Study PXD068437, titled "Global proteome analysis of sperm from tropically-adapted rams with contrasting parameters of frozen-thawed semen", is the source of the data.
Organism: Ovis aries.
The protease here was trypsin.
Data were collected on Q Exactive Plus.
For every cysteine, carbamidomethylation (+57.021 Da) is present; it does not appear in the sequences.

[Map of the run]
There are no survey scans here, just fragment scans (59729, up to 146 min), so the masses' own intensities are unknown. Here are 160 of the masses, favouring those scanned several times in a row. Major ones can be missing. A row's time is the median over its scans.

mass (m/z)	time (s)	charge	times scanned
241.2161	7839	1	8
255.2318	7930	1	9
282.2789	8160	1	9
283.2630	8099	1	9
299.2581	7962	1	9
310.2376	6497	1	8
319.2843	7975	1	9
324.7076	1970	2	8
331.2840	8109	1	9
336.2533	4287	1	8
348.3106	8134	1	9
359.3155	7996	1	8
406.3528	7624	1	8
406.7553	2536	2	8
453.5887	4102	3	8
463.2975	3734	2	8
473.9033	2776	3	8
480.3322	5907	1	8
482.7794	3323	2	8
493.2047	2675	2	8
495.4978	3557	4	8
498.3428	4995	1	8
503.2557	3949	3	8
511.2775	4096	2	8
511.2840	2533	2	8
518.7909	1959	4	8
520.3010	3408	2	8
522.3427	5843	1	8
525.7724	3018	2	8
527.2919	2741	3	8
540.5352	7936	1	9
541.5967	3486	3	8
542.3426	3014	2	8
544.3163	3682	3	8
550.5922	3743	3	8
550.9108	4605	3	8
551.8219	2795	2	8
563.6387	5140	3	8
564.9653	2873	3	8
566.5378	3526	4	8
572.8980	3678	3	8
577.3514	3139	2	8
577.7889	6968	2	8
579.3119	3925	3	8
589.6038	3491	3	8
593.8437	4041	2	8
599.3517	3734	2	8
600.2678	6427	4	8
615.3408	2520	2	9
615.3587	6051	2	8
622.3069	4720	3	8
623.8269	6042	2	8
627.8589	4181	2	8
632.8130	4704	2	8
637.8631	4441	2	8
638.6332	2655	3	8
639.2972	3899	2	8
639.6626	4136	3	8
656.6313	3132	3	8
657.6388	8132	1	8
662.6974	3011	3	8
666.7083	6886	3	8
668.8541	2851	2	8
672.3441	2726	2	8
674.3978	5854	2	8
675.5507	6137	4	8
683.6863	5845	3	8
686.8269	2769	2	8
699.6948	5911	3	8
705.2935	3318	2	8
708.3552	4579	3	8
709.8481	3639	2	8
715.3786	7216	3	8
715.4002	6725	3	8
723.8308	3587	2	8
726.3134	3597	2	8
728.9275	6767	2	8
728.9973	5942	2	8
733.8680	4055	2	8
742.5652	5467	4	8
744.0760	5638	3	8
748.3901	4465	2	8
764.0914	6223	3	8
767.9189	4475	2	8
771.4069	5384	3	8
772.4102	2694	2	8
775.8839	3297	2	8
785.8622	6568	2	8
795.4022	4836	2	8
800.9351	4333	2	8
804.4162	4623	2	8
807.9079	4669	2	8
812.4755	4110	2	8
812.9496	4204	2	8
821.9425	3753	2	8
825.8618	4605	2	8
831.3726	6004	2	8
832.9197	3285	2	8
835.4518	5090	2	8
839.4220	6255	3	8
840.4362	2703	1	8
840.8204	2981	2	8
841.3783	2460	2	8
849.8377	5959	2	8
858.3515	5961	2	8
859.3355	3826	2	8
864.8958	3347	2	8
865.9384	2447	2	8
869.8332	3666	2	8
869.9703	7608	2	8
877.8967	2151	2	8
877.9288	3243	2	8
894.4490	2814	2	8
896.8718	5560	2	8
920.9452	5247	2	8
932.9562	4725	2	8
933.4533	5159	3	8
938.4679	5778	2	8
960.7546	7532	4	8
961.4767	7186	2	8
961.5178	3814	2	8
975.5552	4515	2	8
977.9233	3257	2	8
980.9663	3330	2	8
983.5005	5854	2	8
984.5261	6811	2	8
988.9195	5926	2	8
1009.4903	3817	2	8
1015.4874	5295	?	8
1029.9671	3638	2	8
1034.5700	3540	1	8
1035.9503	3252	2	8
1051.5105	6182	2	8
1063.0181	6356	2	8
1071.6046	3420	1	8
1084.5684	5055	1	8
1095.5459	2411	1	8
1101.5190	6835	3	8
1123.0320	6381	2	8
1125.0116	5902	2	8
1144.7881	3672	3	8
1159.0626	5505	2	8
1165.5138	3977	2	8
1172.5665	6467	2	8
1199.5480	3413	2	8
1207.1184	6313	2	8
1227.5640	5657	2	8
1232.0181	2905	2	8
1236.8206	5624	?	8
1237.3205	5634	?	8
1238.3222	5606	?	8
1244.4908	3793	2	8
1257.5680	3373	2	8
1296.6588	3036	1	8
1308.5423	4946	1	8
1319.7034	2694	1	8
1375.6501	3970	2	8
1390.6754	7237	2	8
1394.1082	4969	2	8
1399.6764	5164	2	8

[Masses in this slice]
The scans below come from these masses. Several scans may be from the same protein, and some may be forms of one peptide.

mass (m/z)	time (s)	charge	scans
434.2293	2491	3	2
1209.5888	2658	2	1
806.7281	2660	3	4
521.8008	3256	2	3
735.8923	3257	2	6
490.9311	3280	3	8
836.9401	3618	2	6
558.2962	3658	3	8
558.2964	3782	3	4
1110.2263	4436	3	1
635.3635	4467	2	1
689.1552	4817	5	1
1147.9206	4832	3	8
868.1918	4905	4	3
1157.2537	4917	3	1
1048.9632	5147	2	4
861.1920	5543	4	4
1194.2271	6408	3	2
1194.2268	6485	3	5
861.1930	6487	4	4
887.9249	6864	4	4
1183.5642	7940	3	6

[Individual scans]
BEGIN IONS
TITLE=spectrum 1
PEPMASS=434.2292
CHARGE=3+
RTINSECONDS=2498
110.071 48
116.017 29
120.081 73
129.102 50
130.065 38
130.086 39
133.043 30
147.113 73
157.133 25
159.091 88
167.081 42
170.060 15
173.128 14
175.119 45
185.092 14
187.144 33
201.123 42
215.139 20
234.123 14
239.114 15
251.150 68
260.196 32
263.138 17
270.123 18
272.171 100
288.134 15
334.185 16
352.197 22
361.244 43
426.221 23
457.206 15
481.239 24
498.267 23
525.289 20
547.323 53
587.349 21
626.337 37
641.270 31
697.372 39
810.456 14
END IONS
Fragment matches: 159.091 (Imm-W), 147.113 (y1), 251.150 (b2), 547.323 (y4), 129.102 (y1-18), 110.071 (Imm-H), 361.244 (y3), 130.086 (y1-17), 260.196 (y2), 641.270 (b5), 133.043 (Imm-C(cam)), 481.239 (b4), 352.197 (b3), 334.185 (b3-18)
Best candidate: LHTECLWTIK (confident)

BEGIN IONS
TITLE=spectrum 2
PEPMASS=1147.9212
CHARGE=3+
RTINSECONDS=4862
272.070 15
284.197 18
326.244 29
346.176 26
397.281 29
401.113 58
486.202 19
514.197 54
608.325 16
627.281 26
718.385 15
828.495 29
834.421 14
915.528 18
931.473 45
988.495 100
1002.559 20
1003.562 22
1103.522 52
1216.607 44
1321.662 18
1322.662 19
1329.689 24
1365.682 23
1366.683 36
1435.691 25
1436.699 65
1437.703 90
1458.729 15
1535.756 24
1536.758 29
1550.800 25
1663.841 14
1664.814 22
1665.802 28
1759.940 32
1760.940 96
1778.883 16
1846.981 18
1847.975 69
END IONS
Fragment matches: 988.495 (y10), 1103.522 (y11), 931.473 (y9), 1216.607 (y12), 326.244 (b3), 397.281 (b4), 1329.689 (y13), 284.197 (VLA internal), 608.325 (y6), 1458.729 (y14), 834.421 (y8)
Best candidate: IVLAVYDLHLNCDKESLEIIDGPPESSSSLK (probable)

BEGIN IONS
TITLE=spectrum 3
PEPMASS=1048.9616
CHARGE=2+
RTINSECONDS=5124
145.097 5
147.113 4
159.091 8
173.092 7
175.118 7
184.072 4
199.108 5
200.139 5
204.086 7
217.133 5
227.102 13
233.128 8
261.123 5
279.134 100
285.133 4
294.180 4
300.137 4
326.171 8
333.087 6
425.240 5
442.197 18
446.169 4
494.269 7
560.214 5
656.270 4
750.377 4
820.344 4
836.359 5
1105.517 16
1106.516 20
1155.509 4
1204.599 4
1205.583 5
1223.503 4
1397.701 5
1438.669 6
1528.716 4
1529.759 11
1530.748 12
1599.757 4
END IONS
Fragment matches: 279.134 (y2), 442.197 (y3), 333.087 (CGD internal), 836.359 (b7), 261.123 (y2-18), 560.214 (b5), 200.139 (a2), 656.270 (b6-17), 1223.503 (b10), 446.169 (LCGD internal)
Best candidate: NLCGDLYEEEYGVIYPY (probable)

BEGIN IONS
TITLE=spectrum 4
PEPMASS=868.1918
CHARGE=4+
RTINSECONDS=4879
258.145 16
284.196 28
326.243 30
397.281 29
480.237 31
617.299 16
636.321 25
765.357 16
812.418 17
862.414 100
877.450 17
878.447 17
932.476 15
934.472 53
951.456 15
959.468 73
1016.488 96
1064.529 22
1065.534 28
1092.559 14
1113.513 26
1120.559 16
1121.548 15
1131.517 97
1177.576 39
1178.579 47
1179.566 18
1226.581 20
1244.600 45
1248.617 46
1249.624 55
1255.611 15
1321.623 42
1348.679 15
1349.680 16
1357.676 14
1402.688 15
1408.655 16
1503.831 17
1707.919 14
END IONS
Fragment matches: 862.414 (y8), 1131.517 (y11), 1016.488 (y10), 959.468 (y9), 1244.600 (y12), 480.237 (y9^2), 326.243 (b3), 397.281 (b4), 284.196 (VLA internal), 1113.513 (y11-18), 636.321 (y6), 1226.581 (y12-18), 258.145 (KE internal), 765.357 (y7), 1357.676 (y13)
Best candidate: IVLAVYDLHLNCDKESLEIIDGPPES(+27.99)SSSLK (unlikely); else IVLAVYDLHLNCDKESLEIIDGPPESS(+27.99)SSLK (unlikely); else IVLAVYDLHLNCDKESLEIIDGPPESSS(+27.99)SLK (unlikely); else IVLAVYDLHLNCDKESLEIIDGPPESSSS(+27.99)LK (unlikely)

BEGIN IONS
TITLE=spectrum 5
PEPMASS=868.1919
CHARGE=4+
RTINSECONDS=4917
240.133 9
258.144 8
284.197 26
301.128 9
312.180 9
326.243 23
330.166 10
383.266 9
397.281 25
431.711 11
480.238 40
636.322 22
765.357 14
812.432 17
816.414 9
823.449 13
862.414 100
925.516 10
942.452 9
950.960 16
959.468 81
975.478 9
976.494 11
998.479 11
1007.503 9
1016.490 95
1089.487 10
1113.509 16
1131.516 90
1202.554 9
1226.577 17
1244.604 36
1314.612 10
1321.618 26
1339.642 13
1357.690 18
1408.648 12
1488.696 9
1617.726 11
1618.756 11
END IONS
Fragment matches: 862.414 (y8), 1016.490 (y10), 1131.516 (y11), 959.468 (y9), 480.238 (y9^2), 1244.604 (y12), 284.197 (VLA internal), 397.281 (b4), 326.243 (b3), 636.322 (y6), 1357.690 (y13), 1113.509 (y11-18), 765.357 (y7), 1339.642 (y24-18^2), 998.479 (y10-18), 431.711 (y8^2), 330.166 (ESL internal), 240.133 (KE-18 internal), 383.266 (VLAV internal), 258.144 (KE internal)
Best candidate: IVLAVYDLHLNCDKESLEIIDGPPESS(+27.99)SSLK (unlikely); else IVLAVYDLHLNCDKESLEIIDGPPES(+27.99)SSSLK (unlikely); else IVLAVYDLHLNCDKESLEIIDGPPESSS(+27.99)SLK (unlikely); else IVLAVYDLHLNCDKESLEIIDGPPESSSS(+27.99)LK (unlikely)

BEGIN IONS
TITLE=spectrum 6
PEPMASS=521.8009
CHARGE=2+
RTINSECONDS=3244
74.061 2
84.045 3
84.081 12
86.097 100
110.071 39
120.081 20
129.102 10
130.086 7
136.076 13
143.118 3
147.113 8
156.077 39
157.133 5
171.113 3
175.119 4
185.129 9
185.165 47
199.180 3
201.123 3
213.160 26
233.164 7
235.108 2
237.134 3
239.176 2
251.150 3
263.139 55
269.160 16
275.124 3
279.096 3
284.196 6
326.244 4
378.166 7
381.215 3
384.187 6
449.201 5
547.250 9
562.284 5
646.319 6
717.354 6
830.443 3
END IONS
Fragment matches: 86.097 (Imm-L/I), 263.139 (VY internal), 185.165 (a2), 110.071 (Imm-H), 156.077 (y1), 213.160 (b2), 269.160 (y2), 136.076 (Imm-Y), 547.250 (y4), 185.129 (LA internal), 378.166 (VYD internal), 284.196 (VLA internal), 384.187 (y3), 646.319 (y5), 717.354 (y6), 157.133 (LA-28 internal), 449.201 (AVYD internal), 326.244 (b3), 171.113 (AV internal), 830.443 (y7), 251.150 (y2-18), 143.118 (AV-28 internal), 279.096 (YD internal)
Best candidate: IVLAVYDLH (confident)

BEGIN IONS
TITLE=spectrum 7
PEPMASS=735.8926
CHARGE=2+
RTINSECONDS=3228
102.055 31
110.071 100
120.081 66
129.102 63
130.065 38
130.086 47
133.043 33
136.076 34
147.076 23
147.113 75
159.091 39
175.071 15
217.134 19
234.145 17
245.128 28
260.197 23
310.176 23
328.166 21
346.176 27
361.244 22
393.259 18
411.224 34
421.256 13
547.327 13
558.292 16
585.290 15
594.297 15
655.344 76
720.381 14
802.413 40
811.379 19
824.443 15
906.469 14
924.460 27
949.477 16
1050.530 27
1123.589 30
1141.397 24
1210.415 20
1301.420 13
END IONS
Compared with scan 1, this peptide measures about 170.10 Da heavier. Shared peaks include that scan's y1, y2, y3 and y4. Shifted by that mass: that scan's b2 to 421.256 (b4 here), b5 to 811.379 (b7 here).
Fragment matches: 110.071 (Imm-H), 147.113 (y1), 129.102 (y1-18), 130.086 (y1-17), 159.091 (Imm-W), 133.043 (Imm-C(cam)), 102.055 (Imm-E), 924.460 (b8), 1050.530 (y8), 260.197 (y2), 361.244 (y3), 811.379 (b7), 393.259 (a4), 949.477 (y7), 585.290 (y9-18^2), 594.297 (y9^2), 547.327 (y4), 421.256 (b4)
Best candidate: LGLHTECLWTIK (confident)

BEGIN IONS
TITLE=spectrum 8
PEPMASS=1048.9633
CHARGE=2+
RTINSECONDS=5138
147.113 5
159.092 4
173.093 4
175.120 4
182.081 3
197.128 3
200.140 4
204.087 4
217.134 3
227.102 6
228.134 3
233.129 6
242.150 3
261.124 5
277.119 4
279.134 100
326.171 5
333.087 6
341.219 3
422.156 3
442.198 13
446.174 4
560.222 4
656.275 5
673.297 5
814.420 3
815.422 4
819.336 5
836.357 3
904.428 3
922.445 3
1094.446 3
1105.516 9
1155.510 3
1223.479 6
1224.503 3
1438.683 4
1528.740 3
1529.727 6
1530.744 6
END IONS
The same precursor as scan 3 and at about the same time. The peaks in common include scan 3's b7, b10, y2 and y3.
Fragment matches: 279.134 (y2), 442.198 (y3), 1223.479 (b10), 333.087 (CGD internal), 261.124 (y2-18), 819.336 (b7-17), 673.297 (b6), 656.275 (b6-17), 200.140 (a2), 446.174 (LCGD internal), 836.357 (b7), 422.156 (YEE internal), 182.081 (y1), 228.134 (b2), 1094.446 (b9)
Best candidate: NLCGDLYEEEYGVIYPY (confident)

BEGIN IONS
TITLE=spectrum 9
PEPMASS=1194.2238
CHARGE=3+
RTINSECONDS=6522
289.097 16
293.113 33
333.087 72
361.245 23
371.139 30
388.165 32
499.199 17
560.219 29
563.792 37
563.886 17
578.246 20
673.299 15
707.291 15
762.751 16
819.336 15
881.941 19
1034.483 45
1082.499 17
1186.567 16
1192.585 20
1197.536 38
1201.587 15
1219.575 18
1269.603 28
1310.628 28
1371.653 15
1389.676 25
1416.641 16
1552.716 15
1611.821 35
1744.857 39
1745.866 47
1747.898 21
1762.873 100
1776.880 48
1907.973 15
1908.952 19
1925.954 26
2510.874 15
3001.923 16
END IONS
Fragment matches: 1762.873 (y14), 333.087 (CGD internal), 1745.866 (y14-17), 1744.857 (y14-18), 293.113 (YE internal), 388.165 (b3), 371.139 (b3-17), 560.219 (b5), 1925.954 (y15), 1389.676 (y11), 361.245 (y3), 1908.952 (y15-17), 881.941 (y14^2), 1219.575 (y9), 1082.499 (y8), 819.336 (b7-17), 1371.653 (y11-18), 1907.973 (y15-18), 673.299 (b6), 1201.587 (y9-18)
Best candidate: NLCGDLYEEEYGVIYPYLGLHTECLW(+31.99)TIK (unlikely)

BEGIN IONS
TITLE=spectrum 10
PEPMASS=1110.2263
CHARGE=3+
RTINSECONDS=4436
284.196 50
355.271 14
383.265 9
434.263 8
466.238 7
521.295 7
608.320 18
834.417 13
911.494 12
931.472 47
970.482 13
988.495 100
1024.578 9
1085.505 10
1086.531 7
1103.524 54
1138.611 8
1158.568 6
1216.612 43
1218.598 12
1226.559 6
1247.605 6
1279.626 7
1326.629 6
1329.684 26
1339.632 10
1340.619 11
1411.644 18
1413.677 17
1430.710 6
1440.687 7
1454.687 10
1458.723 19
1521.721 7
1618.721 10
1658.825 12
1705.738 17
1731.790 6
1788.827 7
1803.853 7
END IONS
Relative to scan 2, this peptide measures about 113.08 Da lighter. Shared peaks include scan 2's y6, y8, y9, y10, y11, y12, y13 and y14. Moved by the same mass: scan 2's b4 to 284.196 (b3 here).
Fragment matches: 988.495 (y10), 1103.524 (y11), 284.196 (b3), 931.472 (y9), 1216.612 (y12), 1329.684 (y13), 1458.723 (y14), 608.320 (y6), 1413.677 (b12), 355.271 (a4), 834.417 (y8), 970.482 (y10-18), 911.494 (b8), 1658.825 (y16), 1085.505 (y11-18), 383.265 (b4), 1024.578 (b9), 1138.611 (b10), 434.263 (y4), 521.295 (y5), 466.238 (y9^2)
Best candidate: VLAVYDLHLNCDKESLEIIDGPPESSSSLK (confident)

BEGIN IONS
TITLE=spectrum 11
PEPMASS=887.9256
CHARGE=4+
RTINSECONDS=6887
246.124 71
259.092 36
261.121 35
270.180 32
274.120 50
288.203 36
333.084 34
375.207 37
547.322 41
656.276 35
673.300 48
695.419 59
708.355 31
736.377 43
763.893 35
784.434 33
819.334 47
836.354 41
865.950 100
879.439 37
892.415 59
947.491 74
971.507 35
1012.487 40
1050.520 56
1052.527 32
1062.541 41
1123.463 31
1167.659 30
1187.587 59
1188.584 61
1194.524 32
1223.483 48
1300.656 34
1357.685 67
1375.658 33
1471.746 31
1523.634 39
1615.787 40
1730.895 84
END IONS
Against scan 8, the neutral mass is about 1451.76 Da heavier. Recurring here: scan 8's b6, b7 and b10. Moved by the same mass: scan 8's y2 to 1730.895 (y14 here).
Fragment matches: 865.950 (y14^2), 1730.895 (y14), 947.491 (y15^2), 246.124 (LC-28 internal), 1357.685 (y11), 1188.584 (y9 isotope), 1187.587 (y9), 1050.520 (y8), 274.120 (LC internal), 673.300 (b6), 1223.483 (b10), 819.334 (b7-17), 547.322 (y4), 836.354 (b7), 259.092 (EE internal), 261.121 (YP internal), 656.276 (b6-17), 1300.656 (y10), 333.084 (CGD internal), 270.180 (GVI internal)
Best candidate: NLCGDLYEEEYGVIYPYLGLHTECLWTIK (probable)

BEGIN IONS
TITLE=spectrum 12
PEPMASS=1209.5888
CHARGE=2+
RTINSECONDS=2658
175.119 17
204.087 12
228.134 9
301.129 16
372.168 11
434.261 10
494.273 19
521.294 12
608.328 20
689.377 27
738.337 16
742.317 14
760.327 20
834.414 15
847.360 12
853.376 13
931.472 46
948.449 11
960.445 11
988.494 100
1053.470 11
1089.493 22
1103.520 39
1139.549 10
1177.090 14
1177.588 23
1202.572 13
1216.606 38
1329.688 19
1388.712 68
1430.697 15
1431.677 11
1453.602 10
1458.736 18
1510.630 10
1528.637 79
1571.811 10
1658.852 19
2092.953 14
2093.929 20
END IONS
Compared with scan 10, this peptide measures about 910.49 Da lighter. The peaks in common include that scan's y8, y9, y10, y11, y12, y13, y14 and y16.
Fragment matches: 988.494 (y10), 931.472 (y9), 1103.520 (y11), 1216.606 (y12), 1089.493 (b9), 760.327 (b6), 608.328 (y6), 1329.688 (y13), 1658.852 (y16), 1458.736 (y14), 834.414 (y8), 742.317 (b6-18), 1202.572 (b10), 847.360 (b7), 521.294 (y5), 960.445 (b8), 1571.811 (y15), 434.261 (y4), 228.134 (b2)
Best candidate: LNCDKESLEIIDGPPESSSSLK (confident)

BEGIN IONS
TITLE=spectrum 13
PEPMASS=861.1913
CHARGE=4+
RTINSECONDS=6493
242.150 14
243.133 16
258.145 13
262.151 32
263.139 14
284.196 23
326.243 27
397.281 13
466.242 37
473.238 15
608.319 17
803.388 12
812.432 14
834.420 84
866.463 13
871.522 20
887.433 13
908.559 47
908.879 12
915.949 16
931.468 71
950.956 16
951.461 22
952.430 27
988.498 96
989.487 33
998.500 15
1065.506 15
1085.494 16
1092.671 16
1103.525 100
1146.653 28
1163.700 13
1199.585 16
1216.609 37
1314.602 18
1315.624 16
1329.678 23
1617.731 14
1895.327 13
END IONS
Same neutral mass as scan 2, in a different charge state, but 27 min later. Recurring here: that scan's b4, y6, y8, y9, y10, y11, y12 and y13.
Fragment matches: 1103.525 (y11), 988.498 (y10), 834.420 (y8), 931.468 (y9), 1216.609 (y12), 466.242 (y9^2), 326.243 (b3), 1329.678 (y13), 284.196 (VLA internal), 608.319 (y6), 1085.494 (y11-18), 1199.585 (y12-17), 243.133 (LE internal), 263.139 (VY internal), 258.145 (KE internal), 397.281 (b4)
Best candidate: IVLAVYDLHLNCDKESLEIIDGPPESSSSLK (probable)

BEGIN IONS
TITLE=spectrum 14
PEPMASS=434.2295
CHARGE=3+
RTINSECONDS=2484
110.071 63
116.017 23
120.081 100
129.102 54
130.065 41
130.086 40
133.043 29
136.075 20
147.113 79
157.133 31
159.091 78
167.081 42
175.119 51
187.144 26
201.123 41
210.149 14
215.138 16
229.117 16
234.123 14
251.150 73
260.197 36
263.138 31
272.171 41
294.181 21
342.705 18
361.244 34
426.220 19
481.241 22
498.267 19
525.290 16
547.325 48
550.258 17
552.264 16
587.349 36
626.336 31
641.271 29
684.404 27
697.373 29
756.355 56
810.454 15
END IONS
The same precursor as scan 1 and at about the same time. Shared peaks include scan 1's b2, b4, b5, y1, y2, y3 and y4.
Fragment matches: 147.113 (y1), 159.091 (Imm-W), 251.150 (b2), 110.071 (Imm-H), 129.102 (y1-18), 547.325 (y4), 130.086 (y1-17), 260.197 (y2), 361.244 (y3), 641.271 (b5), 133.043 (Imm-C(cam)), 481.241 (b4)
Best candidate: LHTECLWTIK (confident)

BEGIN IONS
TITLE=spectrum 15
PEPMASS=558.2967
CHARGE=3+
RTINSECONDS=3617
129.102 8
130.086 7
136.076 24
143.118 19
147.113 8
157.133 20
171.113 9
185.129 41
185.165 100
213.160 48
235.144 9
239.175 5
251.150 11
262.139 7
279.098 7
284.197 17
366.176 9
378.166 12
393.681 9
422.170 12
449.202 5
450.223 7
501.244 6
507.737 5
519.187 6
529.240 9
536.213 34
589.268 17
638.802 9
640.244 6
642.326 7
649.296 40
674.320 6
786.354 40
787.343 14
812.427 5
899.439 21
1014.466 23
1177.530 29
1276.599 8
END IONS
Relative to scan 6, this peptide measures about 630.28 Da heavier. The peaks in common include scan 6's b2. Shifted by that mass: that scan's y1 to 786.354 (y6 here), y2 to 899.439 (y7 here), y3 to 1014.466 (y8 here), y4 to 1177.530 (y9 here), y5 to 1276.599 (y10 here).
Fragment matches: 185.165 (a2), 213.160 (b2), 185.129 (LA internal), 649.296 (y5), 786.354 (y6), 536.213 (y4), 1177.530 (y9), 136.076 (Imm-Y), 1014.466 (y8), 899.439 (y7), 157.133 (LA-28 internal), 143.118 (AV-28 internal), 284.197 (VLA internal), 589.268 (y9^2), 378.166 (VYD internal), 422.170 (y3), 251.150 (LH internal), 529.240 (YDLH internal), 638.802 (y10^2), 171.113 (AV internal), 366.176 (DLH internal), 393.681 (y6^2), 129.102 (y1-18), 1276.599 (y10), 147.113 (y1), 279.098 (YD internal), 450.223 (y7^2), 262.139 (y2), 130.086 (y1-17), 674.320 (y11^2), 519.187 (y4-17), 449.202 (AVYD internal), 507.737 (y8^2)
Best candidate: IVLAVYDLHLNCDK (confident)

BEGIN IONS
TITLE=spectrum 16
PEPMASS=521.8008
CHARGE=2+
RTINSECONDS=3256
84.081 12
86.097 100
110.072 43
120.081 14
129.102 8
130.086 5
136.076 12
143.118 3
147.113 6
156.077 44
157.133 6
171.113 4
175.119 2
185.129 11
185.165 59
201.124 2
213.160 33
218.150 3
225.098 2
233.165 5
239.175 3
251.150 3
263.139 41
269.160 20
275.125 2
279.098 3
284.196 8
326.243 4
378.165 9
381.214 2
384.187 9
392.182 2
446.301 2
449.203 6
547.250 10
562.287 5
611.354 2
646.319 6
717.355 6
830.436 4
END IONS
Same precursor as scan 6 and at about the same time. Recurring here: that scan's b3, y1, y2, y3, y4, y5, y6 and y7.
Fragment matches: 86.097 (Imm-L/I), 185.165 (a2), 156.077 (y1), 110.072 (Imm-H), 263.139 (VY internal), 213.160 (b2), 269.160 (y2), 136.076 (Imm-Y), 185.129 (LA internal), 547.250 (y4), 384.187 (y3), 378.165 (VYD internal), 284.196 (VLA internal), 717.355 (y6), 157.133 (LA-28 internal), 449.203 (AVYD internal), 646.319 (y5), 171.113 (AV internal), 326.243 (b3), 830.436 (y7), 279.098 (YD internal), 251.150 (y2-18), 143.118 (AV-28 internal), 392.182 (YDL internal)
Best candidate: IVLAVYDLH (confident)

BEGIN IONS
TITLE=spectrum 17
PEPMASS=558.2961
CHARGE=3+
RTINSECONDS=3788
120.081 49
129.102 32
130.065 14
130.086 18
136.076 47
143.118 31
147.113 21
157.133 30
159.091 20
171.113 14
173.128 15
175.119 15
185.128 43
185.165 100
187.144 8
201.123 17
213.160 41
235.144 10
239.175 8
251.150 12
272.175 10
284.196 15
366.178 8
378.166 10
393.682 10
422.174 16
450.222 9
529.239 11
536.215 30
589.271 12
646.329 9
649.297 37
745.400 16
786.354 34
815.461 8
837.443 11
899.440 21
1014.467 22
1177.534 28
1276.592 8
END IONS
Same precursor as scan 15, but 3 min later. The peaks in common include scan 15's y6, y6^2, y7, y7^2, y8, y9, y9^2 and y10.
Fragment matches: 185.165 (a2), 136.076 (Imm-Y), 185.128 (LA internal), 213.160 (b2), 649.297 (y5), 786.354 (y6), 129.102 (y1-18), 143.118 (AV-28 internal), 157.133 (LA-28 internal), 536.215 (y4), 1177.534 (y9), 1014.467 (y8), 147.113 (y1), 899.440 (y7), 130.086 (y1-17), 422.174 (y3), 284.196 (VLA internal), 171.113 (AV internal), 251.150 (LH internal), 589.271 (y9^2), 529.239 (YDLH internal), 378.166 (VYD internal), 393.682 (y6^2), 450.222 (y7^2), 366.178 (DLH internal), 1276.592 (y10)
Best candidate: IVLAVYDLHLNCDK (confident)

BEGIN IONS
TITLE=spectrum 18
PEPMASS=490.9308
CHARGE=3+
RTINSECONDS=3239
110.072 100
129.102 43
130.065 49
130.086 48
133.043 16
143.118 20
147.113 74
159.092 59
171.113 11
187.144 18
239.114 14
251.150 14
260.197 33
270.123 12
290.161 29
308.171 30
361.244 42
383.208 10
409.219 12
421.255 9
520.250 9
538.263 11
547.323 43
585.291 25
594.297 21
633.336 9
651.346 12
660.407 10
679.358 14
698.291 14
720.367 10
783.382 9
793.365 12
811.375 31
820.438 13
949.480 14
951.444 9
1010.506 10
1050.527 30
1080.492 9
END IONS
The same neutral mass as scan 7, in a different charge state and at about the same time. The peaks in common include that scan's b7, y1, y2, y3, y4, y7, y8 and y9^2.
Fragment matches: 110.072 (Imm-H), 147.113 (y1), 159.092 (Imm-W), 130.086 (y1-17), 547.323 (y4), 129.102 (y1-18), 361.244 (y3), 260.197 (y2), 811.375 (b7), 1050.527 (y8), 308.171 (GLH internal), 585.291 (y9-18^2), 594.297 (y9^2), 143.118 (a2), 133.043 (Imm-C(cam)), 949.480 (y7), 239.114 (HT internal), 251.150 (LH internal), 820.438 (y6), 651.346 (b6), 793.365 (b7-18), 409.219 (GLHT internal), 171.113 (b2), 660.407 (y5), 421.255 (b4), 783.382 (a7), 633.336 (b6-18)
Best candidate: LGLHTECLWTIK (confident)

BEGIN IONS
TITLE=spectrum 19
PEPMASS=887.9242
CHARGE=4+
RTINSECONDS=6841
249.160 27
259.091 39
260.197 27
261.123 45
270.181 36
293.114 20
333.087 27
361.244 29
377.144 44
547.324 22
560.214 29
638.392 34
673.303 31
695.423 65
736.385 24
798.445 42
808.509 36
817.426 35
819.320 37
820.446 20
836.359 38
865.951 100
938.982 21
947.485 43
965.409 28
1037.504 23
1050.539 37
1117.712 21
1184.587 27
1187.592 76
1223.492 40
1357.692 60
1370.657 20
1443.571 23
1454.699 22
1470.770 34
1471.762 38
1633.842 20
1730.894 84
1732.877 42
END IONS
Same precursor as scan 11. Recurring here: that scan's b10, y4, y8, y9, y11, y14, y14^2 and y15^2.
Fragment matches: 865.951 (y14^2), 1730.894 (y14), 1187.592 (y9), 1357.692 (y11), 261.123 (YP internal), 947.485 (y15^2), 1223.492 (b10), 259.091 (EE internal), 836.359 (b7), 1471.762 (y12 isotope), 1050.539 (y8), 270.181 (GVI internal), 817.426 (y13^2), 1470.770 (y12), 673.303 (b6), 361.244 (y3), 560.214 (b5), 965.409 (b8), 260.197 (y2), 333.087 (CGD internal), 1443.571 (b12), 547.324 (y4), 938.982 (y15-17^2), 293.114 (YE internal), 1633.842 (y13), 820.446 (y6)
Best candidate: NLCGDLYEEEYGVIYPYLGLHTECLWTIK (confident)

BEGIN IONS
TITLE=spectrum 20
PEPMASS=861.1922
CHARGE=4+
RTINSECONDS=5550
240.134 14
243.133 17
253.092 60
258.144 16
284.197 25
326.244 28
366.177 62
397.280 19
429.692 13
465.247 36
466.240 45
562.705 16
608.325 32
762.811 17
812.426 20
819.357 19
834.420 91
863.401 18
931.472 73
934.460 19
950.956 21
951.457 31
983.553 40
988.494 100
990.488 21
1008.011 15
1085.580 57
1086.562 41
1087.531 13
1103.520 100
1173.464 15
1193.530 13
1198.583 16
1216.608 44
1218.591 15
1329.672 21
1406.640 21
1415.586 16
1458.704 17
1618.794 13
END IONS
Same neutral mass as scan 2, in a different charge state, but 11 min later. Shared peaks include scan 2's b3, b4, y6, y8, y9, y10, y11 and y12.
Fragment matches: 988.494 (y10), 1103.520 (y11), 834.420 (y8), 931.472 (y9), 366.177 (DLH internal), 466.240 (y9^2), 1216.608 (y12), 608.325 (y6), 326.244 (b3), 284.197 (VLA internal), 397.280 (b4), 243.133 (LE internal), 1198.583 (y12-18), 258.144 (KE internal), 240.134 (KE-18 internal)
Best candidate: IVLAVYDLHLNCDKESLEIIDGPPESSSSLK (probable)

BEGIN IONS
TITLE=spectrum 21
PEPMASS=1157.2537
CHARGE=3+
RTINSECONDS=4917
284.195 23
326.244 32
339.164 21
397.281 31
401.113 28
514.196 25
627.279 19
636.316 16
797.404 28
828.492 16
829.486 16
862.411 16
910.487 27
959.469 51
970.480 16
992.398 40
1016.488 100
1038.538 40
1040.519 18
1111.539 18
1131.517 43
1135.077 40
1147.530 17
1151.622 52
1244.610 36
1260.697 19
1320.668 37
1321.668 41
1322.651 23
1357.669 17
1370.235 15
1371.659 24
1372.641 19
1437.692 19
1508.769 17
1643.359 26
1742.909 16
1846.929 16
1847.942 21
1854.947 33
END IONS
Fragment matches: 1016.488 (y10), 959.469 (y9), 1131.517 (y11), 1244.610 (y12), 326.244 (b3), 397.281 (b4), 284.195 (VLA internal), 1357.669 (y13), 1508.769 (b13-18), 862.411 (y8), 636.316 (y6)
Best candidate: IVLAVYDLHLNCDKESLEIIDGPPES(+27.99)SSSLK (unlikely); else IVLAVYDLHLNCDKESLEIIDGPPESS(+27.99)SSLK (unlikely); else IVLAVYDLHLNCDKESLEIIDGPPESSS(+27.99)SLK (unlikely); else IVLAVYDLHLNCDKESLEIIDGPPESSSS(+27.99)LK (unlikely)

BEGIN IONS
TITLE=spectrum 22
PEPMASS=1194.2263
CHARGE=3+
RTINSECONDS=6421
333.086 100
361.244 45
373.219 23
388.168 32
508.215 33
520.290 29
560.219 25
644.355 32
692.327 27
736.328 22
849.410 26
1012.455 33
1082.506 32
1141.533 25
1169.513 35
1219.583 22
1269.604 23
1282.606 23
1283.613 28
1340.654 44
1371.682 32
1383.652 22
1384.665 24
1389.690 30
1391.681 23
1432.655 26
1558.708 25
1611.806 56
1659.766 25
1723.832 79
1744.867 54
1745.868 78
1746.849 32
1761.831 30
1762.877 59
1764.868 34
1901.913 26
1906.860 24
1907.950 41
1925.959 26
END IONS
Fragment matches: 333.086 (CGD internal), 1745.868 (y14-17), 1762.877 (y14), 1744.867 (y14-18), 361.244 (y3), 1907.950 (y15-18), 388.168 (b3), 1082.506 (y8), 1371.682 (y11-18), 1389.690 (y11), 1925.959 (y15), 560.219 (b5), 1219.583 (y9)
Best candidate: NLCGDLYEEEYGVIYPYLGLHTECLW(+31.99)TIK (unlikely)

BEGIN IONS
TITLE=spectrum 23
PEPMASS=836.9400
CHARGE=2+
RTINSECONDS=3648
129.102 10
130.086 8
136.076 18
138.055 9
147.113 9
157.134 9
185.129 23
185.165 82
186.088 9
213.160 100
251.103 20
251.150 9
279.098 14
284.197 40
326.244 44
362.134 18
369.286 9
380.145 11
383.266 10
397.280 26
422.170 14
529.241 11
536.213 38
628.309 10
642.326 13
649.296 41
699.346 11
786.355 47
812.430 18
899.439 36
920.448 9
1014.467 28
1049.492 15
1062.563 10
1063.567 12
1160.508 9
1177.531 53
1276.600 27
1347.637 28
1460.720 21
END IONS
The same neutral mass as scan 17, in a different charge state, but 2 min earlier. Shared peaks include that scan's y3, y4, y5, y6, y7, y8, y9 and y10.
Fragment matches: 213.160 (b2), 185.165 (a2), 1177.531 (y9), 786.355 (y6), 326.244 (b3), 649.296 (y5), 284.197 (VLA internal), 536.213 (y4), 899.439 (y7), 1014.467 (y8), 1347.637 (y11), 1276.600 (y10), 397.280 (b4), 185.129 (LA internal), 1460.720 (y12), 251.103 (YD-28 internal), 136.076 (Imm-Y), 279.098 (YD internal), 422.170 (y3), 529.241 (YDLH internal), 129.102 (y1-18), 383.266 (VLAV internal), 157.134 (LA-28 internal), 147.113 (y1), 369.286 (a4), 1160.508 (y9-17), 251.150 (LH internal), 130.086 (y1-17)
Best candidate: IVLAVYDLHLNCDK (confident)

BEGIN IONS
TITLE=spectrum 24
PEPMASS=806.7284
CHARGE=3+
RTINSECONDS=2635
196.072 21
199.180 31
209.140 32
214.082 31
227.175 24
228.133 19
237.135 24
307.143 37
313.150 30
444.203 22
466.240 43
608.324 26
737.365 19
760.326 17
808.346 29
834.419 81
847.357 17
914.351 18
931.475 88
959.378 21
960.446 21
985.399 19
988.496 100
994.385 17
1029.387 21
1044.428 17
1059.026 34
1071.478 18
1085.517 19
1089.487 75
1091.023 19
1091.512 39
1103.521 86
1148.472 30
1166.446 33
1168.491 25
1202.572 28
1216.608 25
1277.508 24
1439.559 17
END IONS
The same neutral mass as scan 12, at another charge and at about the same time. The peaks in common include that scan's b9, b10, y6, y8, y9, y10, y11 and y12.
Fragment matches: 988.496 (y10), 931.475 (y9), 1103.521 (y11), 834.419 (y8), 1089.487 (b9), 466.240 (y9^2), 307.143 (b5-18^2), 199.180 (II-28 internal), 1202.572 (b10), 608.324 (y6), 1216.608 (y12), 227.175 (II internal), 960.446 (b8), 228.133 (b2), 1085.517 (y11-18), 737.365 (y7), 1071.478 (b9-18), 760.326 (b6), 847.357 (b7)
Best candidate: LNCDKESLEIIDGPPESSSSLK (confident)

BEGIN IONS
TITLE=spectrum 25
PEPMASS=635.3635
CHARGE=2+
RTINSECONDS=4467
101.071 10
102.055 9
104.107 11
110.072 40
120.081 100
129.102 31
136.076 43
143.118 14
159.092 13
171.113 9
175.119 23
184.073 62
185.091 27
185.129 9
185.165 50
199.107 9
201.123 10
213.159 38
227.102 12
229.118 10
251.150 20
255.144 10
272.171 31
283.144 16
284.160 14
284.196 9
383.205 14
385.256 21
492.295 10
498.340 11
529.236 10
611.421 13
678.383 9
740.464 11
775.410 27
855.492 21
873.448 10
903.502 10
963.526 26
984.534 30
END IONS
Against scan 6, this peptide measures about 227.13 Da heavier. Shared peaks include scan 6's b2. Moved by the same mass: scan 6's y1 to 383.205 (y3 here), y5 to 873.448 (y7 here).
Fragment matches: 185.165 (a2), 136.076 (Imm-Y), 110.072 (Imm-H), 213.159 (b2), 383.205 (y3), 873.448 (y7), 229.118 (y2-17), 284.196 (VLA internal)
Best candidate: IVLAVYDLHLN (possible)

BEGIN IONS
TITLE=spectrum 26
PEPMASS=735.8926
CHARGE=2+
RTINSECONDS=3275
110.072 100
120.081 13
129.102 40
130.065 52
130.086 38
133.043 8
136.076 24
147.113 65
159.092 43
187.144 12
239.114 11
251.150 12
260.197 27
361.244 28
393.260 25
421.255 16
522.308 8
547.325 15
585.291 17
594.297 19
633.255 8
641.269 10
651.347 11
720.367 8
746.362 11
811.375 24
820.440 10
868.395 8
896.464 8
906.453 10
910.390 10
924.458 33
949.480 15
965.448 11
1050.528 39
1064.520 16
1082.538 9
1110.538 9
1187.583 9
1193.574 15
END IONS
Same precursor as scan 7. The peaks in common include scan 7's b8, y1, y2, y3, y4, y7, y8 and y9^2.
Fragment matches: 110.072 (Imm-H), 147.113 (y1), 159.092 (Imm-W), 129.102 (y1-18), 1050.528 (y8), 130.086 (y1-17), 924.458 (b8), 361.244 (y3), 260.197 (y2), 393.260 (a4), 811.375 (b7), 594.297 (y9^2), 585.291 (y9-18^2), 421.255 (b4), 547.325 (y4), 949.480 (y7), 1193.574 (b10-18), 251.150 (LH internal), 239.114 (HT internal), 651.347 (b6), 820.440 (y6), 906.453 (b8-18), 1110.538 (b9), 1187.583 (y9), 1082.538 (a9), 522.308 (b5), 896.464 (a8), 133.043 (Imm-C(cam))
Best candidate: LGLHTECLWTIK (confident)

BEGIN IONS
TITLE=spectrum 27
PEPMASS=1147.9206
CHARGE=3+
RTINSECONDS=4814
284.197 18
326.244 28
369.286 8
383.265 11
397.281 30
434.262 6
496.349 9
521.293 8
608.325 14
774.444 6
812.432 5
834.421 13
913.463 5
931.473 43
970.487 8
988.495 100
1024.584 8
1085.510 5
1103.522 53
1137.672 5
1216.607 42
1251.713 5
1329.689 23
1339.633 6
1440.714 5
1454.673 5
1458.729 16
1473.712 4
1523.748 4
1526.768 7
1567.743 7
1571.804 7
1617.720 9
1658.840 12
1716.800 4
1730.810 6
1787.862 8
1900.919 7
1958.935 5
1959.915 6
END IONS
Same neutral mass as scan 20, in a different charge state, but 12 min earlier. The peaks in common include that scan's b3, b4, y6, y8, y9, y10, y11 and y12.
Fragment matches: 988.495 (y10), 1103.522 (y11), 931.473 (y9), 1216.607 (y12), 397.281 (b4), 326.244 (b3), 1329.689 (y13), 284.197 (VLA internal), 1458.729 (y14), 608.325 (y6), 834.421 (y8), 1658.840 (y16), 383.265 (VLAV internal), 496.349 (b5), 1024.584 (b9), 369.286 (a4), 970.487 (y10-18), 521.293 (y5), 1526.768 (b13), 1571.804 (y15), 434.262 (y4), 774.444 (b7), 1085.510 (y11-18), 1137.672 (b10), 1251.713 (b11), 913.463 (y9-18), 1440.714 (y14-18), 1473.712 (y26^2)
Best candidate: IVLAVYDLHLNCDKESLEIIDGPPESSSSLK (confident)

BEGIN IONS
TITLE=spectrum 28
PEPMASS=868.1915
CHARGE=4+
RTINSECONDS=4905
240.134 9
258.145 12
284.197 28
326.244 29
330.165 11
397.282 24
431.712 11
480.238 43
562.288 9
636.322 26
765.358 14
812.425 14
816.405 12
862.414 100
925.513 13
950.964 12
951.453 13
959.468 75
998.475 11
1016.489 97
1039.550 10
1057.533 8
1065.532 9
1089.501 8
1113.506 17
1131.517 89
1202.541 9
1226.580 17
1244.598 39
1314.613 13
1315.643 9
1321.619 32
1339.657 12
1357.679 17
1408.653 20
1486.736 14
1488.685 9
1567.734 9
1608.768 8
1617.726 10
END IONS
Fragment matches: 862.414 (y8), 1016.489 (y10), 1131.517 (y11), 959.468 (y9), 480.238 (y9^2), 1244.598 (y12), 326.244 (b3), 284.197 (VLA internal), 636.322 (y6), 397.282 (b4), 1113.506 (y11-18), 1357.679 (y13), 1226.580 (y12-18), 765.358 (y7), 1486.736 (y14), 258.145 (KE internal), 431.712 (y8^2), 998.475 (y10-18), 330.165 (ESL internal), 240.134 (KE-18 internal)
Best candidate: IVLAVYDLHLNCDKESLEIIDGPPESS(+27.99)SSLK (unlikely); else IVLAVYDLHLNCDKESLEIIDGPPES(+27.99)SSSLK (unlikely); else IVLAVYDLHLNCDKESLEIIDGPPESSS(+27.99)SLK (unlikely); else IVLAVYDLHLNCDKESLEIIDGPPESSSS(+27.99)LK (unlikely)

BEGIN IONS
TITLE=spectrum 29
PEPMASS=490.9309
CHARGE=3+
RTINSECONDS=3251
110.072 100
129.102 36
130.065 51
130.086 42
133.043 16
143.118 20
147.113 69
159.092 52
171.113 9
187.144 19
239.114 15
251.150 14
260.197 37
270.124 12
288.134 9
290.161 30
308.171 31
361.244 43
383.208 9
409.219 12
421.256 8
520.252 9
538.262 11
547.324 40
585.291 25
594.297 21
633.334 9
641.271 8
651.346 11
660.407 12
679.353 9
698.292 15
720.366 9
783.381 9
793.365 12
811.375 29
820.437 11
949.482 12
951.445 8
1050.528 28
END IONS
Same neutral mass as scan 7, at another charge and at about the same time. The peaks in common include that scan's b7, y1, y2, y3, y4, y7, y8 and y9^2.
Fragment matches: 110.072 (Imm-H), 147.113 (y1), 159.092 (Imm-W), 361.244 (y3), 130.086 (y1-17), 547.324 (y4), 260.197 (y2), 129.102 (y1-18), 308.171 (GLH internal), 811.375 (b7), 1050.528 (y8), 585.291 (y9-18^2), 594.297 (y9^2), 143.118 (a2), 133.043 (Imm-C(cam)), 239.114 (HT internal), 251.150 (LH internal), 793.365 (b7-18), 409.219 (GLHT internal), 270.124 (WT-18 internal), 660.407 (y5), 949.482 (y7), 820.437 (y6), 651.346 (b6), 679.353 (y11^2), 171.113 (b2), 288.134 (WT internal), 633.334 (b6-18), 783.381 (a7), 421.256 (b4)
Best candidate: LGLHTECLWTIK (confident)

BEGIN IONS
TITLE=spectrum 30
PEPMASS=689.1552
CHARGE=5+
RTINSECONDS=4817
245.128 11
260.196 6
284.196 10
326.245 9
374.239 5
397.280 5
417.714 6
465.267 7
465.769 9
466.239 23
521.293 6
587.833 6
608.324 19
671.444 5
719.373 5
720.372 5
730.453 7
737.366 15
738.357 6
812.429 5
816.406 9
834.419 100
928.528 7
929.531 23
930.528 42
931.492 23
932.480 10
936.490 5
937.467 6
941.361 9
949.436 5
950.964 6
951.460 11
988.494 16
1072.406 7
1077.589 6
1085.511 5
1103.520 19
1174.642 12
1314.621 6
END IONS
Same neutral mass as scan 20, at another charge, but 12 min earlier. The peaks in common include that scan's b3, b4, y6, y8, y9^2, y10 and y11.
Fragment matches: 834.419 (y8), 466.239 (y9^2), 608.324 (y6), 1103.520 (y11), 988.494 (y10), 737.366 (y7), 284.196 (VLA internal), 326.245 (b3), 816.406 (y8-18), 417.714 (y8^2), 260.196 (y2), 521.293 (y5), 1085.511 (y11-18), 397.280 (b4)
Best candidate: IVLAVYDLHLNCDKESLEIIDGPPESSSSLK (probable)

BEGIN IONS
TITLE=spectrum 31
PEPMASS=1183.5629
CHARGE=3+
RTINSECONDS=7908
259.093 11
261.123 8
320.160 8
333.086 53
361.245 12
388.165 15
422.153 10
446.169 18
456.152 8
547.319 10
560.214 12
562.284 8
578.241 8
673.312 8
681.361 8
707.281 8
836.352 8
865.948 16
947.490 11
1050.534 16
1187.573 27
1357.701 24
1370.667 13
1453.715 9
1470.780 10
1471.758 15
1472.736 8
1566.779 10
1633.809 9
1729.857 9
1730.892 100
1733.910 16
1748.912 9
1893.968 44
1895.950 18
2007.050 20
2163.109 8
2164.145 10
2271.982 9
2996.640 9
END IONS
The same neutral mass as scan 19, at another charge, but 18 min later. Shared peaks include that scan's y8, y9, y11, y12, y13, y14, y14^2 and y15^2.
Fragment matches: 1730.892 (y14), 333.086 (CGD internal), 1893.968 (y15), 1187.573 (y9), 1357.701 (y11), 2007.050 (y16), 446.169 (LCGD internal), 865.948 (y14^2), 1050.534 (y8), 388.165 (b3), 361.245 (y3), 560.214 (b5), 947.490 (y15^2), 259.093 (EE internal), 422.153 (YEE internal), 1470.780 (y12), 547.319 (y4), 1633.809 (y13), 2163.109 (y18), 320.160 (YGV internal), 836.352 (b7), 261.123 (YP internal)
Best candidate: NLCGDLYEEEYGVIYPYLGLHTECLWTIK (confident)

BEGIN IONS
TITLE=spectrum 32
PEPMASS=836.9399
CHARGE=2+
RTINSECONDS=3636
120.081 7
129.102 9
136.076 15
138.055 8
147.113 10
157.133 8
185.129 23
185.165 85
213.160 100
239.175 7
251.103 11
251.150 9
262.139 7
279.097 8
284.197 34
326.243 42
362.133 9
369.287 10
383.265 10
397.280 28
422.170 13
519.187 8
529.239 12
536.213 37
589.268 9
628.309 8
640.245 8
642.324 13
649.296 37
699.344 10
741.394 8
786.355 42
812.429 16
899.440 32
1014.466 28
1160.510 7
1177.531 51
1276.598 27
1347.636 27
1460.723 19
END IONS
The same precursor as scan 23 and at about the same time. The peaks in common include scan 23's y5, y6, y7, y8, y9, y10, y11 and y12.
Fragment matches: 213.160 (b2), 185.165 (a2), 1177.531 (y9), 786.355 (y6), 326.243 (b3), 649.296 (y5), 536.213 (y4), 284.197 (VLA internal), 899.440 (y7), 1014.466 (y8), 397.280 (b4), 1276.598 (y10), 1347.636 (y11), 185.129 (LA internal), 1460.723 (y12), 136.076 (Imm-Y), 422.170 (y3), 529.239 (YDLH internal), 251.103 (YD-28 internal), 369.287 (a4), 147.113 (y1), 383.265 (VLAV internal), 129.102 (y1-18), 251.150 (LH internal), 589.268 (y9^2), 279.097 (YD internal), 157.133 (LA-28 internal), 519.187 (y4-17), 1160.510 (y9-17), 262.139 (y2)
Best candidate: IVLAVYDLHLNCDK (confident)

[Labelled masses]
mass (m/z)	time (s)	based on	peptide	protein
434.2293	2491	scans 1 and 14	LHTECLWTIK	CUB domain-containing protein (A0A836CSK9)
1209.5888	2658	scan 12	LNCDKESLEIIDGPPESSSSLK	CUB domain-containing protein (A0A836CSK9)
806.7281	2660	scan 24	LNCDKESLEIIDGPPESSSSLK	CUB domain-containing protein (A0A836CSK9)
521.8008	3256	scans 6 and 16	IVLAVYDLH	CUB domain-containing protein (A0A836CSK9)
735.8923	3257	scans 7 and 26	LGLHTECLWTIK	CUB domain-containing protein (A0A836CSK9)
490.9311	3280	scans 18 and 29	LGLHTECLWTIK	CUB domain-containing protein (A0A836CSK9)
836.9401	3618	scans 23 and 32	IVLAVYDLHLNCDK	CUB domain-containing protein (A0A836CSK9)
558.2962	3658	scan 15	IVLAVYDLHLNCDK	CUB domain-containing protein (A0A836CSK9)
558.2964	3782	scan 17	IVLAVYDLHLNCDK	CUB domain-containing protein (A0A836CSK9)
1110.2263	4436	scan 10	VLAVYDLHLNCDKESLEIIDGPPESSSSLK	CUB domain-containing protein (A0A836CSK9)
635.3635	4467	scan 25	IVLAVYDLHLN (uncertain)	CUB domain-containing protein (A0A836CSK9), if the peptide is right
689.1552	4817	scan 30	IVLAVYDLHLNCDKESLEIIDGPPESSSSLK	CUB domain-containing protein (A0A836CSK9)
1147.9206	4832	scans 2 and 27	IVLAVYDLHLNCDKESLEIIDGPPESSSSLK	CUB domain-containing protein (A0A836CSK9)
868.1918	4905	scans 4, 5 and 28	IVLAVYDLHLNCDKESLEIIDGPPESS(+27.99)SSLK (only a guess)	CUB domain-containing protein (A0A836CSK9), if the peptide is right
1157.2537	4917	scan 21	IVLAVYDLHLNCDKESLEIIDGPPES(+27.99)SSSLK (only a guess)	CUB domain-containing protein (A0A836CSK9), if the peptide is right
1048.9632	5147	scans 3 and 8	NLCGDLYEEEYGVIYPY	CUB domain-containing protein (A0A836CSK9)
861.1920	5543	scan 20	IVLAVYDLHLNCDKESLEIIDGPPESSSSLK	CUB domain-containing protein (A0A836CSK9)
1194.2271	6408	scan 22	NLCGDLYEEEYGVIYPYLGLHTECLW(+31.99)TIK (only a guess)	CUB domain-containing protein (A0A836CSK9), if the peptide is right
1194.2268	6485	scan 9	NLCGDLYEEEYGVIYPYLGLHTECLW(+31.99)TIK (only a guess)	CUB domain-containing protein (A0A836CSK9), if the peptide is right
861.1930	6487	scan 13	IVLAVYDLHLNCDKESLEIIDGPPESSSSLK	CUB domain-containing protein (A0A836CSK9)
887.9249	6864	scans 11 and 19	NLCGDLYEEEYGVIYPYLGLHTECLWTIK	CUB domain-containing protein (A0A836CSK9)
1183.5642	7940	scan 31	NLCGDLYEEEYGVIYPYLGLHTECLWTIK	CUB domain-containing protein (A0A836CSK9)

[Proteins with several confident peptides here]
- Scans 1, 2, 3, 6, 7, 8, 10, 11, 12, 13, 14, 15, 16, 17, 18, 19, 20, 23, 24, 26, 27, 29, 30, 31 and 32: 9 peptides of CUB domain-containing protein (JEQ12_011725, A0A836CSK9). These scans cover residues 148-176 and 183-213 of its 252 residues. Scans 4, 5, 9, 21, 22, 25 and 28 may belong here too.